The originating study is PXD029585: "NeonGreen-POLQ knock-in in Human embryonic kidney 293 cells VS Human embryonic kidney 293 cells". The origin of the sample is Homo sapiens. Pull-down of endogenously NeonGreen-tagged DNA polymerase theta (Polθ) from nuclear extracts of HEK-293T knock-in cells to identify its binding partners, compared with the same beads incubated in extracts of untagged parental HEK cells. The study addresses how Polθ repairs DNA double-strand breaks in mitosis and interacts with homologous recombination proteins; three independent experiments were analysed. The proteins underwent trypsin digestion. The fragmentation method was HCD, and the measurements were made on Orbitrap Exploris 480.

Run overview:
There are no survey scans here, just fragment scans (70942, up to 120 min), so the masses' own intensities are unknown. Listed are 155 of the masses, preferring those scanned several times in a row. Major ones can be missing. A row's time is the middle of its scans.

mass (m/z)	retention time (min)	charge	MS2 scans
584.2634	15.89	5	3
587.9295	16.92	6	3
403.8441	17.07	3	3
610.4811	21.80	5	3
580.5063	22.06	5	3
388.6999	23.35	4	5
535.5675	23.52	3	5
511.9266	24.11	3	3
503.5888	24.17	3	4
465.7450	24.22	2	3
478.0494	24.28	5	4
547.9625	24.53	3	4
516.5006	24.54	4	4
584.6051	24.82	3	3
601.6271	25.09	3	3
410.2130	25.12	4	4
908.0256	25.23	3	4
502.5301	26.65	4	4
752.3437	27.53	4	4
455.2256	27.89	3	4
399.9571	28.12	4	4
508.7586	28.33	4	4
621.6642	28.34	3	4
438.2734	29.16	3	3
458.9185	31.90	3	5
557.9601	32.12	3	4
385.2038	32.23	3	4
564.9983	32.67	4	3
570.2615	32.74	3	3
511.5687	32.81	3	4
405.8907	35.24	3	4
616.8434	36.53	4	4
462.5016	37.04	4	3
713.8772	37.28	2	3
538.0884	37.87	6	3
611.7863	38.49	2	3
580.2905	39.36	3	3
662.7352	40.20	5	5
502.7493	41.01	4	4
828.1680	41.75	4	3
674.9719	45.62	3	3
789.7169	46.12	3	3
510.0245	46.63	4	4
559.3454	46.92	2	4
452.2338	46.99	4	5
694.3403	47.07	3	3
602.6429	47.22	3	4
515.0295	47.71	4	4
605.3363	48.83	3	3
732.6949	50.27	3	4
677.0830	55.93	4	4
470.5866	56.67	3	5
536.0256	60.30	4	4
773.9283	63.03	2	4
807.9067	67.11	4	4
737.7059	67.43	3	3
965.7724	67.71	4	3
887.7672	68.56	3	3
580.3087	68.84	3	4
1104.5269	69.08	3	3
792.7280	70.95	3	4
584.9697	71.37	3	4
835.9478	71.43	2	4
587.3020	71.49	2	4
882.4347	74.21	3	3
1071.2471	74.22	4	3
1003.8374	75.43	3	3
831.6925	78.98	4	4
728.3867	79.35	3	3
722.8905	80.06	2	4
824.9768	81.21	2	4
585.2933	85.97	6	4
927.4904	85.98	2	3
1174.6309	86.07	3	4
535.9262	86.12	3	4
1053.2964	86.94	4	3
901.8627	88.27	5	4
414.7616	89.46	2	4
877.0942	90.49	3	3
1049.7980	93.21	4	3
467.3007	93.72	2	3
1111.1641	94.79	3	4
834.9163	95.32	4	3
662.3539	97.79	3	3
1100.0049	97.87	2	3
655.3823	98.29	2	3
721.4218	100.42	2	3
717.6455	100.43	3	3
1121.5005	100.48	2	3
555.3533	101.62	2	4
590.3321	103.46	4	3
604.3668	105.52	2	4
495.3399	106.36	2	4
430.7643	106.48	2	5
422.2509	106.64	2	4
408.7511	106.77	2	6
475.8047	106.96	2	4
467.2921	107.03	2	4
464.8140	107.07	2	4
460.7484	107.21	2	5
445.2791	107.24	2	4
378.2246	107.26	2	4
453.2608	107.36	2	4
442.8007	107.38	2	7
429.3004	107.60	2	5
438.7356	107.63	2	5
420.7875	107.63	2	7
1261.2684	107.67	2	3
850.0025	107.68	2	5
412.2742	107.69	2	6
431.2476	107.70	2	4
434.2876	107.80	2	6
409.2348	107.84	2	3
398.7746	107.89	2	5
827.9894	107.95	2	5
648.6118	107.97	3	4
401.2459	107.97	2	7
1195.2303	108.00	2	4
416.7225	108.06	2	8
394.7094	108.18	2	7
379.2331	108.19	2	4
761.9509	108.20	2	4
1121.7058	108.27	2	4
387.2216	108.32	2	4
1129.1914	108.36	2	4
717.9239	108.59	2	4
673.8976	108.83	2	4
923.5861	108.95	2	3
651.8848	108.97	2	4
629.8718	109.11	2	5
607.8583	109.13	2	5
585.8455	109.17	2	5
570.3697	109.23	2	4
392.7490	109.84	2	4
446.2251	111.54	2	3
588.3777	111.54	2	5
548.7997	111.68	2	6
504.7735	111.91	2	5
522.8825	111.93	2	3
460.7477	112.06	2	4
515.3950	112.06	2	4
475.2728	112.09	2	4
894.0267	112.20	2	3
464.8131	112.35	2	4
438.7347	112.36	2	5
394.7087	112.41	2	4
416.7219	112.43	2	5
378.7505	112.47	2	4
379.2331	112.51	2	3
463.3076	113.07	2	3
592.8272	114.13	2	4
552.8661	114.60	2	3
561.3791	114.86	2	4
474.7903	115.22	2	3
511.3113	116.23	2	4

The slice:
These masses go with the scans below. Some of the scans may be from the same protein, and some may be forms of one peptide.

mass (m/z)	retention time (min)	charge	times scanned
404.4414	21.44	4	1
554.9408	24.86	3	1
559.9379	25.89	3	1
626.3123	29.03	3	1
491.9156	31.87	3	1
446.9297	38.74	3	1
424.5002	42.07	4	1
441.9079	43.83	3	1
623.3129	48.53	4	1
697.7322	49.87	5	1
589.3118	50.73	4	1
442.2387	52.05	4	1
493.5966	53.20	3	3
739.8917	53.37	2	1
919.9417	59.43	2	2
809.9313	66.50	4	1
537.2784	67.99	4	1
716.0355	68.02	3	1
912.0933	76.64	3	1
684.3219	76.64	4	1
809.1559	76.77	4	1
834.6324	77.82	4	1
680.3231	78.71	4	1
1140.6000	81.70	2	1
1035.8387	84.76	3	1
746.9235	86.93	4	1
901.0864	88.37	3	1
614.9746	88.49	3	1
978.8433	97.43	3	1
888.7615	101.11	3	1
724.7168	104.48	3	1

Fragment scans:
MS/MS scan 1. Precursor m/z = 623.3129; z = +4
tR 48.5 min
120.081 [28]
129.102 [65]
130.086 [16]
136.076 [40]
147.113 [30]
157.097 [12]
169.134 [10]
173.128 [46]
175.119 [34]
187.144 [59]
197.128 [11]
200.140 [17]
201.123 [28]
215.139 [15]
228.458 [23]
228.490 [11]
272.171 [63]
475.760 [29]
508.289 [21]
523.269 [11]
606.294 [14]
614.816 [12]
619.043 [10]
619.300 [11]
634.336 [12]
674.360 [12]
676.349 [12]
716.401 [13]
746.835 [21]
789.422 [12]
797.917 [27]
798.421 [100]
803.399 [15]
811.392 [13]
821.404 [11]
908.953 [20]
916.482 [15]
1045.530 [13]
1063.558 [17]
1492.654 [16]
Best hit: TLQVTMPVKPTNDNDEFEKQR
Assignment confidence: toss-up, 60%
Could also be: none
Matched peaks:
y1	175.12
y12	1492.65
y12++	746.84
y15++	908.95
y15+++	606.29
b2	215.14
b6	674.36
b2-H2O	197.13
a2	187.14
immonium F	120.08

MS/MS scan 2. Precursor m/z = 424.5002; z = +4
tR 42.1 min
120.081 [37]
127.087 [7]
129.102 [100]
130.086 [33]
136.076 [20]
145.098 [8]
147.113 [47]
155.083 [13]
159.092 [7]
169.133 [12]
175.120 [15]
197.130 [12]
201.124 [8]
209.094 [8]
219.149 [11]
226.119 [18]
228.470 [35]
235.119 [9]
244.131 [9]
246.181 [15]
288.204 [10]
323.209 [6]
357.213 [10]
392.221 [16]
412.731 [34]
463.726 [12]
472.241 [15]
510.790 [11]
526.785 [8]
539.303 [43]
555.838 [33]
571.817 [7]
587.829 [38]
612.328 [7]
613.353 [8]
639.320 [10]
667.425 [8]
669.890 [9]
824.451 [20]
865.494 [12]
Best hit: LDKIDPQRQELLVK
Assignment confidence: very likely, 90%
Could also be: none
Matched peaks:
y1	147.11
y2	246.18
y9++	555.84
y10++	613.35
y11++	669.89
b3	357.21
b10++	612.33
y1-H2O	129.10
y1-NH3	130.09
a2	201.12
int DKID	472.24
int PQRQE	639.32

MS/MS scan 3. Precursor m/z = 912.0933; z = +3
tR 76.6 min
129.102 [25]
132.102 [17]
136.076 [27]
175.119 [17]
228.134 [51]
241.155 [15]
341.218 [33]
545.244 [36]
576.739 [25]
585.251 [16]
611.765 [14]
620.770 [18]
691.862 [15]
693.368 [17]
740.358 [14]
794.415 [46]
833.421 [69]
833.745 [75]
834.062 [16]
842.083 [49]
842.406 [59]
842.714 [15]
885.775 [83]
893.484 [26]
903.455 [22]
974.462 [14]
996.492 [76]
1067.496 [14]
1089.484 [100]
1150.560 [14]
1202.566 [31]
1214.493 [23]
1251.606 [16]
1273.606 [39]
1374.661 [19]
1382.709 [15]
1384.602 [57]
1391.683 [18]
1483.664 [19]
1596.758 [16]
Best hit: QYSHHSSVQDAVSQLDSELM(+15.99)DITK
Assignment confidence: toss-up, 60%
Could also be: none
Matched peaks:
y9	1067.50
b10++	585.25
b11++	620.77
y1-H2O	129.10
b10-NH3++	576.74
b11-H2O++	611.77
immonium Y	136.08
Apparently also in the isolation window: VQLVGLDEESSEFICR [z=2] - y1 175.12, b2 228.13, b3 341.22, y10 1214.49, y12 1384.60, y13 1483.66, y14 1596.76

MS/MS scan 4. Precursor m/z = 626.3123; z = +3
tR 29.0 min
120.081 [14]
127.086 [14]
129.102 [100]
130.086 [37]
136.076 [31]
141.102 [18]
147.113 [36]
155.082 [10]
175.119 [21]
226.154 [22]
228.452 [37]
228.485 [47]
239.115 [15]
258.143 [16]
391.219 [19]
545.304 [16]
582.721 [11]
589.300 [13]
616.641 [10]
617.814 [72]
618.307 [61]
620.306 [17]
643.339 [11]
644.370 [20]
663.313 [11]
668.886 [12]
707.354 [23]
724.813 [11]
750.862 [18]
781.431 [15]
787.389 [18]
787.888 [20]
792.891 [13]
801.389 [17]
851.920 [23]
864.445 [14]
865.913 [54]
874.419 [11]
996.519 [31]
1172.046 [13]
Best hit: LERELREAEASESTEK
Assignment confidence: very likely, 90%
Could also be: none
Matched peaks:
y1	147.11
b12++	707.35
b13++	750.86
b14++	801.39
b15++	865.91
y1-H2O	129.10
y1-NH3	130.09
y2-H2O	258.14
b14-NH3++	792.89
precursor-H2O+++	620.31

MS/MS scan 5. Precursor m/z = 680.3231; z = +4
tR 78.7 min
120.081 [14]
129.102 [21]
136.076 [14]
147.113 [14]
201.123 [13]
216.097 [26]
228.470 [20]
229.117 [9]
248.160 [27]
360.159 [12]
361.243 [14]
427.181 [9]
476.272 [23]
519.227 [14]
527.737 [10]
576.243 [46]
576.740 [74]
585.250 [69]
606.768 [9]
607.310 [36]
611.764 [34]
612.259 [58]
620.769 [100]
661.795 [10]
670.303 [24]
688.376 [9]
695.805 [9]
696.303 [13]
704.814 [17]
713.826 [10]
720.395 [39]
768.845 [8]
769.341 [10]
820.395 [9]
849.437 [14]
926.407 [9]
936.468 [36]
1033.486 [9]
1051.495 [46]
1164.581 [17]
Best hit: QYSHHSSVQDAVSQLDSELMDITK
Assignment confidence: near certain, 99%
Could also be: none
Matched peaks:
y1	147.11
y2	248.16
y3	361.24
y4	476.27
y5	607.31
y6	720.40
y7	849.44
y8	936.47
y9	1051.50
y10	1164.58
b8	926.41
b9++	527.74
b10++	585.25
b11++	620.77
b12++	670.30
b13++	713.83
y1-H2O	129.10
b9-NH3++	519.23
b10-H2O++	576.24
b10-NH3++	576.74
b11-H2O++	611.76
b11-NH3++	612.26
b12-NH3++	661.80
b13-H2O++	704.81
b14-H2O++	768.85
b14-NH3++	769.34
int LD-CO	201.12
int SQ	216.10
int LD	229.12
int LMD	360.16
immonium Y	136.08

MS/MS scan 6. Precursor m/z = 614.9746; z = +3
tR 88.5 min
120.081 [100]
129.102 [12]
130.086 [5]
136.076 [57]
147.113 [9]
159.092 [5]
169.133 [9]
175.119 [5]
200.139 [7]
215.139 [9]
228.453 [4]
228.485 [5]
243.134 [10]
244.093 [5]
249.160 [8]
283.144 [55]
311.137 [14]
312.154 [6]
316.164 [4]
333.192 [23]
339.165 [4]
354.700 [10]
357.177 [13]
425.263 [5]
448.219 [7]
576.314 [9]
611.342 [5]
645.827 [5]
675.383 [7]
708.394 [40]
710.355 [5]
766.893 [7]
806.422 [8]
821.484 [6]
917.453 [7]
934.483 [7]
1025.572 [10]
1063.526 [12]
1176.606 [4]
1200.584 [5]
Best hit: FYLENLEQMVKDWK
Assignment confidence: near certain, 99%
Could also be: none
Matched peaks:
y1	147.11
y2	333.19
y3	448.22
y4	576.31
y5	675.38
y6	806.42
y7	934.48
y8	1063.53
y9	1176.61
y10++	645.83
y11++	710.36
y12++	766.89
b2	311.14
y1-H2O	129.10
y1-NH3	130.09
y2-NH3	316.16
y7-NH3	917.45
a2	283.14
int LE-CO	215.14
int LE	243.13
int EN	244.09
int LEN-H2O	339.17
int LEN	357.18
immonium F	120.08
immonium Y	136.08
immonium W	159.09
Apparently also in the isolation window: FGPVDSTLGFLPWHIR [z=3] - y1 175.12, y3 425.26, y4 611.34, y5 708.39, y8 1025.57

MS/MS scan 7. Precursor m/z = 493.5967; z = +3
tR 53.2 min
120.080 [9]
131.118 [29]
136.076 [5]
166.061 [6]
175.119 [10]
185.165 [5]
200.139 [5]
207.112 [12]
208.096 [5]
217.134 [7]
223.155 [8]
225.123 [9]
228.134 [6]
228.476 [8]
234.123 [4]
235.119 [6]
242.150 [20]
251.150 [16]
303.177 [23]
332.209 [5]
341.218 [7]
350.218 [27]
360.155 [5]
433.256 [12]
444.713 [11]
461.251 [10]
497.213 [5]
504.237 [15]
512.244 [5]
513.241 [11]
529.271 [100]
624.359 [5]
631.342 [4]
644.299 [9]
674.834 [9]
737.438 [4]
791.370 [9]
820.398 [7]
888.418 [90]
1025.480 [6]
Best hit: LQVLHPFDPEQR
Assignment confidence: near certain, 99%
Could also be: none
Matched peaks:
y1	175.12
y2	303.18
y4	529.27
y5	644.30
y6	791.37
y7	888.42
y7++	444.71
y8	1025.48
y8++	513.24
b2	242.15
b3	341.22
y4-NH3	512.24
y8-H2O++	504.24
y11-NH3++	674.83
b2-NH3	225.12
int QV-CO	200.14
int LH-CO	223.16
int QV	228.13
int HP	235.12
int LH	251.15
int VLH	350.22
int PFD	360.16
int HPFD	497.21
immonium F	120.08

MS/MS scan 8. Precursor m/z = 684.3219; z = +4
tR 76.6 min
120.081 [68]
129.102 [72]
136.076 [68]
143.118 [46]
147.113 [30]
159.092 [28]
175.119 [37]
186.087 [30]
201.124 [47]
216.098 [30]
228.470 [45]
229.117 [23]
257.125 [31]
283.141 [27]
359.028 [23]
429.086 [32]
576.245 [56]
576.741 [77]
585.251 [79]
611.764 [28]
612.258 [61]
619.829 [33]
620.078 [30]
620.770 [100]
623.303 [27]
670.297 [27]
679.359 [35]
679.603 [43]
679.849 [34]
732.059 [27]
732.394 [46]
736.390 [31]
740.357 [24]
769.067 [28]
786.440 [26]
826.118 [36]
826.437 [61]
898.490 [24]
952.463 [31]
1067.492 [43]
Relative to scan 5, the neutral mass is about 16.00 Da heavier. Recurring here: scan 5's b10++, b11++ and y1. Moved by the same mass: scan 5's y5 to 623.30, y6 to 736.39, y8 to 952.46, y9 to 1067.49.
Best hit: QYSHHSSVQDAVSQLDSELM(+15.99)DITK
Assignment confidence: very likely, 90%
Could also be: none
Matched peaks:
y1	147.11
y5	623.30
y6	736.39
y8	952.46
y9	1067.49
y20+++	740.36
b10++	585.25
b11++	620.77
y1-H2O	129.10
b10-H2O++	576.25
b10-NH3++	576.74
b11-H2O++	611.76
b11-NH3++	612.26
int LD-CO	201.12
int SQ	216.10
int LD	229.12
immonium Y	136.08

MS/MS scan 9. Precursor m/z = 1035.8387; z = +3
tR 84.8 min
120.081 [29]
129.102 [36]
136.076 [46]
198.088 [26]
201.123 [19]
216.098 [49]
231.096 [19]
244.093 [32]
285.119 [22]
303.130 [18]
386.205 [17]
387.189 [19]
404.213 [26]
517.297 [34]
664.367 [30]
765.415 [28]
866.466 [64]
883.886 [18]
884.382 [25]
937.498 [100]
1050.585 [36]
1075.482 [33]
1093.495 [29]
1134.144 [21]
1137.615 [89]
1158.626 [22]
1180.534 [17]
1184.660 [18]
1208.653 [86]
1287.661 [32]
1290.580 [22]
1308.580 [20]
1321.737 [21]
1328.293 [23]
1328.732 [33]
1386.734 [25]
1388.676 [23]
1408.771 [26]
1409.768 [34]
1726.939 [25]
Best hit: ETTYQFHSVSQSSSQSLASLATTFLQEK
Assignment confidence: near certain, 99%
Could also be: none
Matched peaks:
y3	404.21
y4	517.30
y5	664.37
y6	765.42
y7	866.47
y8	937.50
y9	1050.59
y10	1137.62
y11	1208.65
y12	1321.74
y13	1408.77
b2	231.10
b9	1093.50
b10	1180.53
b11	1308.58
y1-H2O	129.10
y3-H2O	386.21
y3-NH3	387.19
b9-H2O	1075.48
b11-H2O	1290.58
b16-H2O++	883.89
b16-NH3++	884.38
int SQ-H2O	198.09
int SL	201.12
int SQ	216.10
int SQS-H2O	285.12
int SQS	303.13
immonium F	120.08
immonium Y	136.08
y13 isotope	1409.77

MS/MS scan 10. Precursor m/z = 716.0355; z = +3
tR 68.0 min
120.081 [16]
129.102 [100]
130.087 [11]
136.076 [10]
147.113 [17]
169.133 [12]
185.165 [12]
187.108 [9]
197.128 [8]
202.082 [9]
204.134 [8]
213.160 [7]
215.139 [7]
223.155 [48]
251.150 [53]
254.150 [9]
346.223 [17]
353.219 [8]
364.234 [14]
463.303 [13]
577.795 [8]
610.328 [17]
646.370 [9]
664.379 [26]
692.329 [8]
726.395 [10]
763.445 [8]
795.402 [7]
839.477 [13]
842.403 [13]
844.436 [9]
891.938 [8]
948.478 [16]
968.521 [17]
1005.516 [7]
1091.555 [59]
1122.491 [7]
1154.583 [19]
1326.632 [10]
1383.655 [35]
Best hit: HLLVSNVGGDGEEIERFFK
Assignment confidence: near certain, 99%
Could also be: none
Matched peaks:
y1	147.11
y5	726.40
y6	839.48
y7	968.52
y9	1154.58
y9++	577.80
y11	1326.63
y12	1383.66
y12++	692.33
y15++	842.40
y16++	891.94
y17++	948.48
b2	251.15
b3	364.23
b4	463.30
b6	664.38
b7	763.45
y1-H2O	129.10
y1-NH3	130.09
b3-H2O	346.22
b6-H2O	646.37
a2	223.16
int LV-CO	185.17
int VS	187.11
int SN	202.08
int LV	213.16
immonium F	120.08

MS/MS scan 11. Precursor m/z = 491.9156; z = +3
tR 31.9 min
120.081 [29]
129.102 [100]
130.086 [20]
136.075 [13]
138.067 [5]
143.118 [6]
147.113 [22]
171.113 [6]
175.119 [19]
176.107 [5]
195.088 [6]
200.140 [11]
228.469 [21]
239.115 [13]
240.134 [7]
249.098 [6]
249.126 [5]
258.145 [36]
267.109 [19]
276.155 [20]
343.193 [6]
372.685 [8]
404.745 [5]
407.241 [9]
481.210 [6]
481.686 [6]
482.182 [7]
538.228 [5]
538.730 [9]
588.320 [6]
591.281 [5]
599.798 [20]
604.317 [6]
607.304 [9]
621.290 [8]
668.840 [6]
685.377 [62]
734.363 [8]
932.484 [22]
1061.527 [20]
Best hit: HEGVYRELVDEK
Assignment confidence: very likely, 90%
Could also be: none
Matched peaks:
y1	147.11
y2	276.16
y10++	604.32
y11++	668.84
b2	267.11
b10++	599.80
y1-H2O	129.10
y1-NH3	130.09
y2-H2O	258.15
b2-H2O	249.10
b10-NH3++	591.28
a2	239.12
immonium Y	136.08

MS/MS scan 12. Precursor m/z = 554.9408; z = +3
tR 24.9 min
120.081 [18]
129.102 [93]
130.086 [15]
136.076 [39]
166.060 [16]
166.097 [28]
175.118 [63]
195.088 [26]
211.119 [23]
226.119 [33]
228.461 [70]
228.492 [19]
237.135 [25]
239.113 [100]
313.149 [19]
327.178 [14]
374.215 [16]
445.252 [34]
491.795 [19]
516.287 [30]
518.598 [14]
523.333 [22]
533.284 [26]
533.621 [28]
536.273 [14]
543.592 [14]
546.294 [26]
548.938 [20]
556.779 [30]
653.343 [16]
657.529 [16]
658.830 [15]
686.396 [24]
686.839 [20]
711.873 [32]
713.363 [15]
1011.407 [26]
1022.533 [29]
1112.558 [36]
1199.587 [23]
Best hit: HTPQSPFTNHAAAAGR
Assignment confidence: near certain, 99%
Could also be: none
Matched peaks:
y1	175.12
y4	374.22
y5	445.25
y6	516.29
y7	653.34
y7++	327.18
y11	1112.56
y11++	556.78
y12	1199.59
b2	239.11
a2	211.12
precursor-H2O+++	548.94
int PQS	313.15
immonium F	120.08

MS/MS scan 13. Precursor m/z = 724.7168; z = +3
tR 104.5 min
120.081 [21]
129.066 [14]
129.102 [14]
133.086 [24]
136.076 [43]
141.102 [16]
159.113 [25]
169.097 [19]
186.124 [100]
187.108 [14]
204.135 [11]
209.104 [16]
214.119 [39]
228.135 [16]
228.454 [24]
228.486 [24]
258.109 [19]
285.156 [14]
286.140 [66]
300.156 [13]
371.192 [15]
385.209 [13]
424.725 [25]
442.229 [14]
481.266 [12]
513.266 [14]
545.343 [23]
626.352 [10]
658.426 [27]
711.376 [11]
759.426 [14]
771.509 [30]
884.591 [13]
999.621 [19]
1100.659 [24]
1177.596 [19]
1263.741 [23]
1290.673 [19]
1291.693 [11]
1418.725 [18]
Best hit: NVAADIAVQLCESVANKLEGK
Assignment confidence: very likely, 90%
Could also be: none
Matched peaks:
y2	204.14
y11	1177.60
y12	1290.67
y13	1418.73
b2	214.12
b3	285.16
y1-H2O	129.10
y2-NH3	187.11
a2	186.12
int AAD	258.11
int ADI	300.16
int AADI	371.19

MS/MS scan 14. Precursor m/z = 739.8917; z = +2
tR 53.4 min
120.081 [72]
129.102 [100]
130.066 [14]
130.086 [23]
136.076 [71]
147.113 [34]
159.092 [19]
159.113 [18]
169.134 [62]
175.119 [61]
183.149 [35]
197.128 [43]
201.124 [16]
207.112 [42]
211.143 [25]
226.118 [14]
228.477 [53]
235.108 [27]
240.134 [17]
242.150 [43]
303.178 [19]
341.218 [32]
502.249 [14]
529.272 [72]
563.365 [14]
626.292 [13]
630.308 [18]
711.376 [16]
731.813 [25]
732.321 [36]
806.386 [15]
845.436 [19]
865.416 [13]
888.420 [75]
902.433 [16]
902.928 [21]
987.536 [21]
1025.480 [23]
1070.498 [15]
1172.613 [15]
Same neutral mass as scan 7, at another charge and at about the same time. Shared peaks include that scan's b2, b3, y1, y2, y4, y7 and y8.
Best hit: LQVLHPFDPEQR
Assignment confidence: near certain, 99%
Could also be: none
Matched peaks:
y1	175.12
y2	303.18
y4	529.27
y7	888.42
y8	1025.48
b2	242.15
b3	341.22
y5-H2O	626.29
immonium F	120.08

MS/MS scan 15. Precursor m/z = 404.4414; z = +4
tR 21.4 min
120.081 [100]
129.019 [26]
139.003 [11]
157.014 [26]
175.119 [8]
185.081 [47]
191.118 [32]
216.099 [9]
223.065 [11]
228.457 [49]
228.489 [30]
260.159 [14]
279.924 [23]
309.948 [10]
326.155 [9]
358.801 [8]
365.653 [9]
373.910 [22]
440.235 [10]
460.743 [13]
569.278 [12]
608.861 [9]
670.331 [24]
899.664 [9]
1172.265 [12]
Best hit: AFSQNM(+15.99)HLTEHQR
Assignment confidence: very likely, 90%
Could also be: none
Matched peaks:
y1	175.12
y3	440.24
y4	569.28
y5	670.33
a2	191.12
immonium F	120.08

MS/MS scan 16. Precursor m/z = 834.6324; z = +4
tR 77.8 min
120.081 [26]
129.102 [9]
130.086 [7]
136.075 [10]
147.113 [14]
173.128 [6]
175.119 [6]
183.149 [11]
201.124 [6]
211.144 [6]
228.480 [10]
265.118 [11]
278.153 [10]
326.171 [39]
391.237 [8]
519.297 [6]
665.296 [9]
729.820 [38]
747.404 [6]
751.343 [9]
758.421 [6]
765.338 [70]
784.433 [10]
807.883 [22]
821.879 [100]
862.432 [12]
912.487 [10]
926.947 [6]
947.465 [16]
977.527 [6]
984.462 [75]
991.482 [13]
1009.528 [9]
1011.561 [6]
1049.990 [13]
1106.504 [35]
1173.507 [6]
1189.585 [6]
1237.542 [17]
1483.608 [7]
Best hit: RIEREEEEEEEALPLDMMDEDDLQLMK
Assignment confidence: near certain, 99%
Could also be: none
Matched peaks:
y1	147.11
y2	278.15
y3	391.24
y4	519.30
y6	747.40
y7	862.43
y8	991.48
y9	1106.50
y10	1237.54
y12	1483.61
b10++	665.30
b11++	729.82
b12++	765.34
b13++	821.88
b15++	926.95
b16++	984.46
b17++	1049.99
y1-H2O	129.10
y1-NH3	130.09
int LP-CO	183.15
int LP	211.14
int PLD	326.17

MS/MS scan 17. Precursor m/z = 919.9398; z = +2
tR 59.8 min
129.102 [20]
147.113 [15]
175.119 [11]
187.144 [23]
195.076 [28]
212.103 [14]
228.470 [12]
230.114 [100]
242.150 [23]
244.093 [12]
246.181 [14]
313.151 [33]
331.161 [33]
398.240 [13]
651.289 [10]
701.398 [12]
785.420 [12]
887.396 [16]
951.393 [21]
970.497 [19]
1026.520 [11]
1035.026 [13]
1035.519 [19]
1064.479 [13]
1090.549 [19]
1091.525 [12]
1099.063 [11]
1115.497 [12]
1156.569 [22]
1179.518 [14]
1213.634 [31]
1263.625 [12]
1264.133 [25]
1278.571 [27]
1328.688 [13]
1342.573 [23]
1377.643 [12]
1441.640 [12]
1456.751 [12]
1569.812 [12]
Best hit: GVIQVYDLGQDGQGM(+15.99)SR
Assignment confidence: very likely, 90%
Could also be: none
Matched peaks:
y1	175.12
y6	651.29
y9	951.39
y10	1064.48
y11	1179.52
y12	1342.57
y13	1441.64
b4	398.24
y9-CH4SO	887.40
y12-CH4SO	1278.57
y13-CH4SO	1377.64
a2	129.10
Apparently also in the isolation window: TQTLDQENQQLQDQLRDAQQQVK [z=3] - y1 147.11, b2 230.11, y2 246.18, b3 331.16, y6 701.40, y11 1328.69, y12 1456.75

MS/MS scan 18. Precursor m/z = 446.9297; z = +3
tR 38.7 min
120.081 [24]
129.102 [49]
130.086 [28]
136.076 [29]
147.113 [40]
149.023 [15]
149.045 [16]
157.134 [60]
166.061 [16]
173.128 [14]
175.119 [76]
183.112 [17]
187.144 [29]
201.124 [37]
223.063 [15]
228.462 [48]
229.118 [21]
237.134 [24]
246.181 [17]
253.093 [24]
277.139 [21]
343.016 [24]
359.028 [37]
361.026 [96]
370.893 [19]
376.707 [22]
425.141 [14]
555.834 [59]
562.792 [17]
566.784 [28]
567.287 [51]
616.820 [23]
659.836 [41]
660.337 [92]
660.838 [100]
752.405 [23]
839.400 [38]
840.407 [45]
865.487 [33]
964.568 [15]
Against scan 2, the neutral mass is about 356.20 Da lighter. Recurring here: scan 2's y1, y2 and y9++.
Best hit: IDPQRQELLVK
Assignment confidence: very likely, 90%
Could also be: none
Matched peaks:
y1	147.11
y2	246.18
y9++	555.83
y9+++	370.89
b2	229.12
y1-H2O	129.10
y1-NH3	130.09
a2	201.12

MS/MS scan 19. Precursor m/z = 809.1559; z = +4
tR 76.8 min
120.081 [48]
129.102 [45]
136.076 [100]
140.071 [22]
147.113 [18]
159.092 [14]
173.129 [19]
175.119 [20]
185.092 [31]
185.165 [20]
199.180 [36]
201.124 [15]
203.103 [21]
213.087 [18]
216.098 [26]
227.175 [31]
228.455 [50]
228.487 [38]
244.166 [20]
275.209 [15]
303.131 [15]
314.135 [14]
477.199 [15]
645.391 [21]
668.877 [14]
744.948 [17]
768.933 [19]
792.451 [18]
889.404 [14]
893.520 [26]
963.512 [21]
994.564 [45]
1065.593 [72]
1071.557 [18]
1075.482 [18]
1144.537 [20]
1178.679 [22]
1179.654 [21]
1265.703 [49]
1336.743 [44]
Against scan 9, this peptide measures about 128.10 Da heavier. Moved by the same mass: scan 9's y4 to 645.39 (y5 here), y5 to 792.45 (y6 here), y6 to 893.52 (y7 here), y7 to 994.56 (y8 here), y8 to 1065.59 (y9 here).
Best hit: ETTYQFHSVSQSSSQSLASLATTFLQEKK
Assignment confidence: very likely, 90%
Could also be: none
Matched peaks:
y1	147.11
y2	275.21
y5	645.39
y6	792.45
y7	893.52
y8	994.56
y9	1065.59
y10	1178.68
y11	1265.70
y12	1336.74
y12++	668.88
y14++	768.93
y18++	963.51
y1-H2O	129.10
b2-H2O	213.09
b3-H2O	314.14
b4-H2O	477.20
b9-H2O	1075.48
a2	203.10
int SL-CO	173.13
int SL	201.12
int SQ	216.10
int SQS	303.13
immonium F	120.08
immonium Y	136.08

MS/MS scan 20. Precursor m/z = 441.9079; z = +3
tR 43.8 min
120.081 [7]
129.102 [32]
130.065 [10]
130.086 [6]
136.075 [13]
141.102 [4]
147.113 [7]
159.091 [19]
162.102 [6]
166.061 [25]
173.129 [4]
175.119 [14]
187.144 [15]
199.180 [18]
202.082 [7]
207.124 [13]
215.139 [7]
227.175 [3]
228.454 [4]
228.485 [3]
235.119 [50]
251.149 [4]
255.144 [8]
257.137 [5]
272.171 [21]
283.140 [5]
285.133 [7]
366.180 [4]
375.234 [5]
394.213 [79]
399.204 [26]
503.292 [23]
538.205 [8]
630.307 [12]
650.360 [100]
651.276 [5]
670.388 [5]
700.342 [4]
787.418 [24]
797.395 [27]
Best hit: LLGGSVPACHELK
Assignment confidence: very likely, 90%
Could also be: none
Matched peaks:
y1	147.11
y6	700.34
y7	797.40
y7++	399.20
b2	227.18
y1-H2O	129.10
y1-NH3	130.09
a2	199.18

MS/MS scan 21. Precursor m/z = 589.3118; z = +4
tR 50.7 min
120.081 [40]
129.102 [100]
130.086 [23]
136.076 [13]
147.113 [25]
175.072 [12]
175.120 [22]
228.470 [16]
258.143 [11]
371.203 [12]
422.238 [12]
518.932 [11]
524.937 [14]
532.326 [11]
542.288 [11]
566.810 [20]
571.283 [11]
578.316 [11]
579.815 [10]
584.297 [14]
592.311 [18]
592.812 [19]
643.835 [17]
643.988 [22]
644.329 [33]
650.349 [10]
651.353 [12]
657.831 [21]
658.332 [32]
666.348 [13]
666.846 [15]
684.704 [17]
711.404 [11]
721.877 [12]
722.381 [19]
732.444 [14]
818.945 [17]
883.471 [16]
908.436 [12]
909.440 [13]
Best hit: DSVTGKESQGERPHLSLFIPR selected as M+1
Assignment confidence: very likely, 90%
Could also be: none
Matched peaks:
y1	175.12
y4	532.33
y6	732.44
y12++	711.40
y14++	818.95
y15++	883.47
y18+++	684.70
b6-NH3	571.28
a2	175.07
int VTG	258.14
immonium F	120.08

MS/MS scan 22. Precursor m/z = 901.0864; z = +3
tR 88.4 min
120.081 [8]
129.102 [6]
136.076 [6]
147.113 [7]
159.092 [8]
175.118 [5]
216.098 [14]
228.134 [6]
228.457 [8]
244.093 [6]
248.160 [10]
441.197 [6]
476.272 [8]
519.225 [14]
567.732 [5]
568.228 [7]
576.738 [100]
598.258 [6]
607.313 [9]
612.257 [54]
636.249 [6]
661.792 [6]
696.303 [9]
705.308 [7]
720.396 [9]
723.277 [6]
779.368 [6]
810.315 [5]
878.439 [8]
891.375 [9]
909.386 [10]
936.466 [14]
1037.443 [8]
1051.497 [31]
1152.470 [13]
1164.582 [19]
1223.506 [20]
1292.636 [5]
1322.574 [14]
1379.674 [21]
Relative to scan 5, the neutral mass is about 17.03 Da lighter. Recurring here: scan 5's y1, y2, y4, y5, y6, y8, y9 and y10. Shifted by that mass, divided by the ion's charge: that scan's b8 to 909.39, b9++ to 519.23, b10++ to 576.74, b11++ to 612.26, b12++ to 661.79.
Best hit: (-17.03)-QYSHHSSVQDAVSQLDSELMDITK
Assignment confidence: near certain, 99%
Could also be: none
Matched peaks:
y1	147.11
y2	248.16
y4	476.27
y5	607.31
y6	720.40
y8	936.47
y9	1051.50
y10	1164.58
y11	1292.64
y12	1379.67
b5	636.25
b7	810.32
b8	909.39
b9	1037.44
b9++	519.23
b10	1152.47
b10++	576.74
b11	1223.51
b11++	612.26
b12	1322.57
b12++	661.79
b13++	705.31
y1-H2O	129.10
b8-H2O	891.38
b10-H2O++	567.73
b10-NH3++	568.23
b13-H2O++	696.30
int SQ	216.10
int VQ	228.13
int QD	244.09
immonium Y	136.08

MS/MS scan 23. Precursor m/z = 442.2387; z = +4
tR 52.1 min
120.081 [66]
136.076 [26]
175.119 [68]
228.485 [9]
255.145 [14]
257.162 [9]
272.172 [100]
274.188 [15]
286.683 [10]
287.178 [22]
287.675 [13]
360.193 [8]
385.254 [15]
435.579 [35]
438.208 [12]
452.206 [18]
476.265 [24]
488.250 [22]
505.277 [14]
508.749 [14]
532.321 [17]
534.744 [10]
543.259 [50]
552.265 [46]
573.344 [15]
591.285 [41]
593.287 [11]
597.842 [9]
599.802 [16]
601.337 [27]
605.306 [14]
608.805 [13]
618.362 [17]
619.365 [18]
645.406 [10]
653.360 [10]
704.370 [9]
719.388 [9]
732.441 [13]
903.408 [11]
Best hit: ESQGERPHLSLFIPR
Assignment confidence: near certain, 99%
Could also be: none
Matched peaks:
y1	175.12
y2	272.17
y3	385.25
y4	532.32
y5	645.41
y6	732.44
y10++	618.36
y2-NH3	255.15
b8-H2O	903.41
b8-H2O++	452.21
b9-H2O++	508.75
b10-H2O++	552.27
b11-H2O++	608.81
immonium F	120.08

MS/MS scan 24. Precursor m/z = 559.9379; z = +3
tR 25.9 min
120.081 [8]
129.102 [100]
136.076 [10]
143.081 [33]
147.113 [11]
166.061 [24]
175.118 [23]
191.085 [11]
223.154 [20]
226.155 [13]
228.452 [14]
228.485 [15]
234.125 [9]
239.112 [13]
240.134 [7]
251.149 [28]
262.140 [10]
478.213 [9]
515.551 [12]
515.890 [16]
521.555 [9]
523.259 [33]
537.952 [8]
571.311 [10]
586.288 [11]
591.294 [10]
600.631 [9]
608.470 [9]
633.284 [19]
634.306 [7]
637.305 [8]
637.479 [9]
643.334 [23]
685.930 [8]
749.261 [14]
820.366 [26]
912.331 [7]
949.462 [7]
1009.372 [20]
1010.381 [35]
Best hit: M(+15.99)KELDPKNDISEDK
Assignment confidence: near certain, 99%
Could also be: none
Matched peaks:
y1	147.11
y2	262.14
y4	478.21
y5	591.29
y7	820.37
y9++	523.26
y11++	637.31
b5	633.28
y1-H2O	129.10

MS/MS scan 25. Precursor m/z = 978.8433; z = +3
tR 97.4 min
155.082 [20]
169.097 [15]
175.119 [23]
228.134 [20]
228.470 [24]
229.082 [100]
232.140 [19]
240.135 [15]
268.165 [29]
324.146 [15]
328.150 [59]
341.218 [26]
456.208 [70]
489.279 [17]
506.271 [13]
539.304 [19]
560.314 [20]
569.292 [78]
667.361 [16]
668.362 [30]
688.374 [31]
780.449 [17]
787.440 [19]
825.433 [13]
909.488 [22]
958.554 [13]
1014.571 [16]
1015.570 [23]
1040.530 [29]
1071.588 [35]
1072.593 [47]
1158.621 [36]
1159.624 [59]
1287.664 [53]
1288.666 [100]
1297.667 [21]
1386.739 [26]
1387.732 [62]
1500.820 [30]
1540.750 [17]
Best hit: AALPGILSELDVDVNEGSLMELQGHIGR selected as M+1
Assignment confidence: very likely, 90%
Could also be: none
Matched peaks:
y1	175.12
y2	232.14
y5	539.30
y6	667.36
y7	780.45
y8	909.49
y9	1040.53
y12	1297.67
y14	1540.75
y6 isotope	668.36

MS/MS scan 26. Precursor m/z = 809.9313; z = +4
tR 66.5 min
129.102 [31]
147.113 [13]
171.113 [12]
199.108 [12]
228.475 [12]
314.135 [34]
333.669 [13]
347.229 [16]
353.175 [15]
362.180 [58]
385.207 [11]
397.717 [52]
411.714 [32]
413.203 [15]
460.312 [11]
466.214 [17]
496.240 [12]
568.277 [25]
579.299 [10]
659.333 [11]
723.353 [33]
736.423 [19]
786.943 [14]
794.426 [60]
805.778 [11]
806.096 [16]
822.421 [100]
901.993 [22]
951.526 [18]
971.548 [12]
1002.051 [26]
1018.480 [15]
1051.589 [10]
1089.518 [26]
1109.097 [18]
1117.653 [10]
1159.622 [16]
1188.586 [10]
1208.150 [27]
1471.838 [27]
Best hit: GRDHLSGVPTDVTVTETPEKNTESLILSLK
Assignment confidence: near certain, 99%
Could also be: none
Matched peaks:
y1	147.11
y3	347.23
y4	460.31
y10	1117.65
y13	1471.84
y13++	736.42
y14++	786.94
y16++	901.99
y17++	951.53
y18++	1002.05
y19++	1051.59
y20++	1109.10
y21++	1159.62
y22++	1208.15
b4	466.21
b5	579.30
b6++	333.67
b7	723.35
b7++	362.18
b8	822.42
b8++	411.71
b11++	568.28
y1-H2O	129.10
b7-H2O++	353.18
b13-H2O++	659.33
a8	794.43
int PT-CO	171.11
int PT	199.11
int PTD	314.14
int VPTD	413.20

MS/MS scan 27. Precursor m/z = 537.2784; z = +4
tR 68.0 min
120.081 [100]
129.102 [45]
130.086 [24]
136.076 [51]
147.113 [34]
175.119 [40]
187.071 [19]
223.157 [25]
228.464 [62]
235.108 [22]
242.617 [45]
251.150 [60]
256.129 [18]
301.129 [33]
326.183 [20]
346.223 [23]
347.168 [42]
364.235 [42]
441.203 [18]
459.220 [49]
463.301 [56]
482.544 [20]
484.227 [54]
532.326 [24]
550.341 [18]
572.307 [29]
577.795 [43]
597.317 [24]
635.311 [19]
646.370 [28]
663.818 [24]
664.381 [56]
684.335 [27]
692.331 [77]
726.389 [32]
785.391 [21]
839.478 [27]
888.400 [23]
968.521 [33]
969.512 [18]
Same neutral mass as scan 10, at another charge and at about the same time. Shared peaks include scan 10's b4, b6, y1, y5, y6, y7, y9++ and y12++.
Best hit: HLLVSNVGGDGEEIERFFK
Assignment confidence: near certain, 99%
Could also be: none
Matched peaks:
y1	147.11
y5	726.39
y6	839.48
y7	968.52
y9++	577.80
y10++	635.31
y11++	663.82
y12++	692.33
b2	251.15
b3	364.24
b4	463.30
b5	550.34
b6	664.38
y1-H2O	129.10
y1-NH3	130.09
b3-H2O	346.22
b5-H2O	532.33
b6-H2O	646.37
a2	223.16
int GE	187.07
immonium F	120.08

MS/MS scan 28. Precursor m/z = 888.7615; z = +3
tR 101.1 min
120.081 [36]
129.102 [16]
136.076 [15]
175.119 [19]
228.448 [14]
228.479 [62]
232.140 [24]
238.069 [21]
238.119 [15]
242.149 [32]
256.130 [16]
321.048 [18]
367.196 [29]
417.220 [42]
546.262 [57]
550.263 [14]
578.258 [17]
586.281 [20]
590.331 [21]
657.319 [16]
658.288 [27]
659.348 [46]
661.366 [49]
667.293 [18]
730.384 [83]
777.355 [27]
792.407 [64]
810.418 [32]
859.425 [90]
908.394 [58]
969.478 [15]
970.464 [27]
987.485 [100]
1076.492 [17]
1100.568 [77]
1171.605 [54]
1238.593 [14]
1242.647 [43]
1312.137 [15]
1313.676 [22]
Best hit: PS(+79.97)SLLGAAMPASTSAAALQEALENAGR
Assignment confidence: toss-up, 50%
Could also be: PSS(+79.97)LLGAAMPASTSAAALQEALENAGR (toss-up, 45%)
Matched peaks under the best match:
y1	175.12
y2	232.14
y4	417.22
y5	546.26
y6	659.35
y7	730.38
y8	859.43
y9	987.49
y10	1100.57
y11	1171.61
y12	1242.65
y13	1313.68
b5	578.26
b8	777.36
b9	908.39
b11	1076.49
y9-H2O	969.48
y9-NH3	970.46
b4-H3PO4	367.20
b9-H3PO4	810.42
a5	550.26
int PAS-H2O	238.12
int LQ	242.15
int PAS	256.13

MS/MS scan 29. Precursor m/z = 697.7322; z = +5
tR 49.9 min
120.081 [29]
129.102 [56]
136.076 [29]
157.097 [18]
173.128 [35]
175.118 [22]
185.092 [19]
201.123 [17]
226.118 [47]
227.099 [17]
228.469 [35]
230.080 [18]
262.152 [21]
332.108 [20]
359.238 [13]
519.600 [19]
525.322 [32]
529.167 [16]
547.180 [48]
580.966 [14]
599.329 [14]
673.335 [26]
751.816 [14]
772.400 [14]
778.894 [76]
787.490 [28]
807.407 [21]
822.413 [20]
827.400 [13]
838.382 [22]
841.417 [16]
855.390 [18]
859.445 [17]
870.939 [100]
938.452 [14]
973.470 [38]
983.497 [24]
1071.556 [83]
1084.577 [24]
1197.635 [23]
Best hit: KTQPSMVSNPGSCSDPQPSPEMKPHSYLDAIR
Assignment confidence: very likely, 90%
Could also be: none
Matched peaks:
y1	175.12
y3	359.24
y9	1071.56
y13++	778.89
y13+++	519.60
y14++	822.41
y15++	870.94
y15+++	580.97
y17++	983.50
b6	673.34
b7	772.40
b8	859.45
b9	973.47
b8-H2O	841.42
b15-NH3++	751.82
int PS-CO	157.10
int PS	185.09
int QP	226.12
int PGSCSD	547.18
immonium Y	136.08

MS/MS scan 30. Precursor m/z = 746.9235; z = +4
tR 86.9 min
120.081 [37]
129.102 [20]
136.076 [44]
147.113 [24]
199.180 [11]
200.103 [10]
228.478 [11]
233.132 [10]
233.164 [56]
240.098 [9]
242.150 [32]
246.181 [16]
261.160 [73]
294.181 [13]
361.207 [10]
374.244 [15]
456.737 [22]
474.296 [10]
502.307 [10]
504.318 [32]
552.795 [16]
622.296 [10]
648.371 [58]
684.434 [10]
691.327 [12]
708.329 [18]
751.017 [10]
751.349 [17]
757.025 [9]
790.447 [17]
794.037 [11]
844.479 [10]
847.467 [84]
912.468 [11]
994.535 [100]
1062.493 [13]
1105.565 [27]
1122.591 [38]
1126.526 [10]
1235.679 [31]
Best hit: HVRYENLIAGVSGGVLSNLALHPLDLVK
Assignment confidence: toss-up, 60%
Could also be: none
Matched peaks:
y1	147.11
y2	246.18
y4	474.30
y6	684.43
b7	912.47
b7++	456.74
y1-H2O	129.10
immonium Y	136.08

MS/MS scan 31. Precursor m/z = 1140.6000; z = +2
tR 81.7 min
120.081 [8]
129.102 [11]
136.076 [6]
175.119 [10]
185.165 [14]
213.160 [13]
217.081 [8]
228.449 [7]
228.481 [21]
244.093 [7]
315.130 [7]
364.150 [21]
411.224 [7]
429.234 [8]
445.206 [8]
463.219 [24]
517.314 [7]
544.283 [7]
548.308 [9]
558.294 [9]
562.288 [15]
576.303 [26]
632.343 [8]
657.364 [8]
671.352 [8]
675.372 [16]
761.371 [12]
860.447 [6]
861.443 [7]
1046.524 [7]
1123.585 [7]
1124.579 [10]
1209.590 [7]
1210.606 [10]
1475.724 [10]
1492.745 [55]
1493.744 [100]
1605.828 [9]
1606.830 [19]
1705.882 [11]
Best hit: VISEFVIPSVYWVEDQNKK
Assignment confidence: near certain, 99%
Could also be: none
Matched peaks:
y4	517.31
y5	632.34
y7	860.45
y8	1046.52
y9	1209.59
y12	1492.75
y13	1605.83
b2	213.16
b4	429.23
b5	576.30
b6	675.37
y1-H2O	129.10
y12-NH3	1475.72
b4-H2O	411.22
b5-H2O	558.29
b6-H2O	657.36
a2	185.17
a5	548.31
int SE	217.08
int DQ	244.09
int SEF	364.15
int SEFV	463.22
immonium F	120.08
immonium Y	136.08
y7 isotope	861.44

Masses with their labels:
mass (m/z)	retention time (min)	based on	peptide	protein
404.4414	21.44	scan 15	AFSQNM(+15.99)HLTEHQR	ZNF71
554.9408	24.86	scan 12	HTPQSPFTNHAAAAGR	MTNAP1
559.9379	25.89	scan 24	M(+15.99)KELDPKNDISEDK	ZNF71
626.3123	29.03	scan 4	LERELREAEASESTEK	NOC3L
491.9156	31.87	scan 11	HEGVYRELVDEK	TDRD3
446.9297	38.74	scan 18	IDPQRQELLVK	MTNAP1
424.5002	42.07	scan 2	LDKIDPQRQELLVK	MTNAP1
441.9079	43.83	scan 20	LLGGSVPACHELK	ZNF71
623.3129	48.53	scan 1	TLQVTMPVKPTNDNDEFEKQR (uncertain)	TDRD3, if the peptide is right
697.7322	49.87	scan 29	KTQPSMVSNPGSCSDPQPSPEMKPHSYLDAIR	MKRN2
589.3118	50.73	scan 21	DSVTGKESQGERPHLSLFIPR selected as M+1	MTNAP1
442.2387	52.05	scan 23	ESQGERPHLSLFIPR	MTNAP1
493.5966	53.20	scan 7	LQVLHPFDPEQR	MKRN2
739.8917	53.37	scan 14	LQVLHPFDPEQR	MKRN2
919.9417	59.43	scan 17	GVIQVYDLGQDGQGM(+15.99)SR	NUP155
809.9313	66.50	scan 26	GRDHLSGVPTDVTVTETPEKNTESLILSLK	MTNAP1
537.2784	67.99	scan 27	HLLVSNVGGDGEEIERFFK	NUP155
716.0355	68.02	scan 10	HLLVSNVGGDGEEIERFFK	NUP155
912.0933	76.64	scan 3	QYSHHSSVQDAVSQLDSELM(+15.99)DITK (uncertain)	NUP155, if the peptide is right
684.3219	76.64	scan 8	QYSHHSSVQDAVSQLDSELM(+15.99)DITK	NUP155
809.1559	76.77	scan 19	ETTYQFHSVSQSSSQSLASLATTFLQEKK	MTNAP1
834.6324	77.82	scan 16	RIEREEEEEEEALPLDMMDEDDLQLMK	NOC3L
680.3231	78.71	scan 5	QYSHHSSVQDAVSQLDSELMDITK	NUP155
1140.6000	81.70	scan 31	VISEFVIPSVYWVEDQNKK	MKRN2
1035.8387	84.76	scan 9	ETTYQFHSVSQSSSQSLASLATTFLQEK	MTNAP1
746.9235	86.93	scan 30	HVRYENLIAGVSGGVLSNLALHPLDLVK (uncertain)	SLC25A32, if the peptide is right
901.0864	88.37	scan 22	(-17.03)-QYSHHSSVQDAVSQLDSELMDITK	NUP155
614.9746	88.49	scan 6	FYLENLEQMVKDWK	NOC3L
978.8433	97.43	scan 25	AALPGILSELDVDVNEGSLMELQGHIGR selected as M+1	NUP205
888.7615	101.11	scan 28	PS(+79.97)SLLGAAMPASTSAAALQEALENAGR (site uncertain)	NUP155
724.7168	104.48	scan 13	NVAADIAVQLCESVANKLEGK	SRPRA

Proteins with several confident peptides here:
- Scans 2, 9, 12, 18, 19, 21, 23 and 26: 8 peptides of Mitochondrial nucleoid-associated protein 1 (MTNAP1, Q9BSJ5). These scans cover residues 206-219, 254-283, 339-388 and 438-453 of its 609 residues.
- Scans 4, 6 and 16: 3 peptides of Nucleolar complex protein 3 homolog (NOC3L, Q8WTT2). These scans cover residues 75-101, 307-320 and 471-486 of its 800 residues.
- Scans 5, 8, 10, 17, 22, 27 and 28: 4 peptides of Nuclear pore complex protein Nup155 (NUP155, O75694). These scans cover residues 2-28, 298-314, 522-540 and 1164-1187 of its 1391 residues. Scan 3 may belong here too.
- Scans 7, 14, 29 and 31: 3 peptides of E3 ubiquitin-protein ligase makorin-2 (MKRN2, Q9H000). These scans cover residues 121-152, 198-209 and 293-311 of its 416 residues.
- Scans 15, 20 and 24: 3 peptides of Endothelial zinc finger protein induced by tumor necrosis factor alpha (ZNF71, Q9NQZ8). These scans cover residues 1-14, 67-79 and 278-290 of its 489 residues.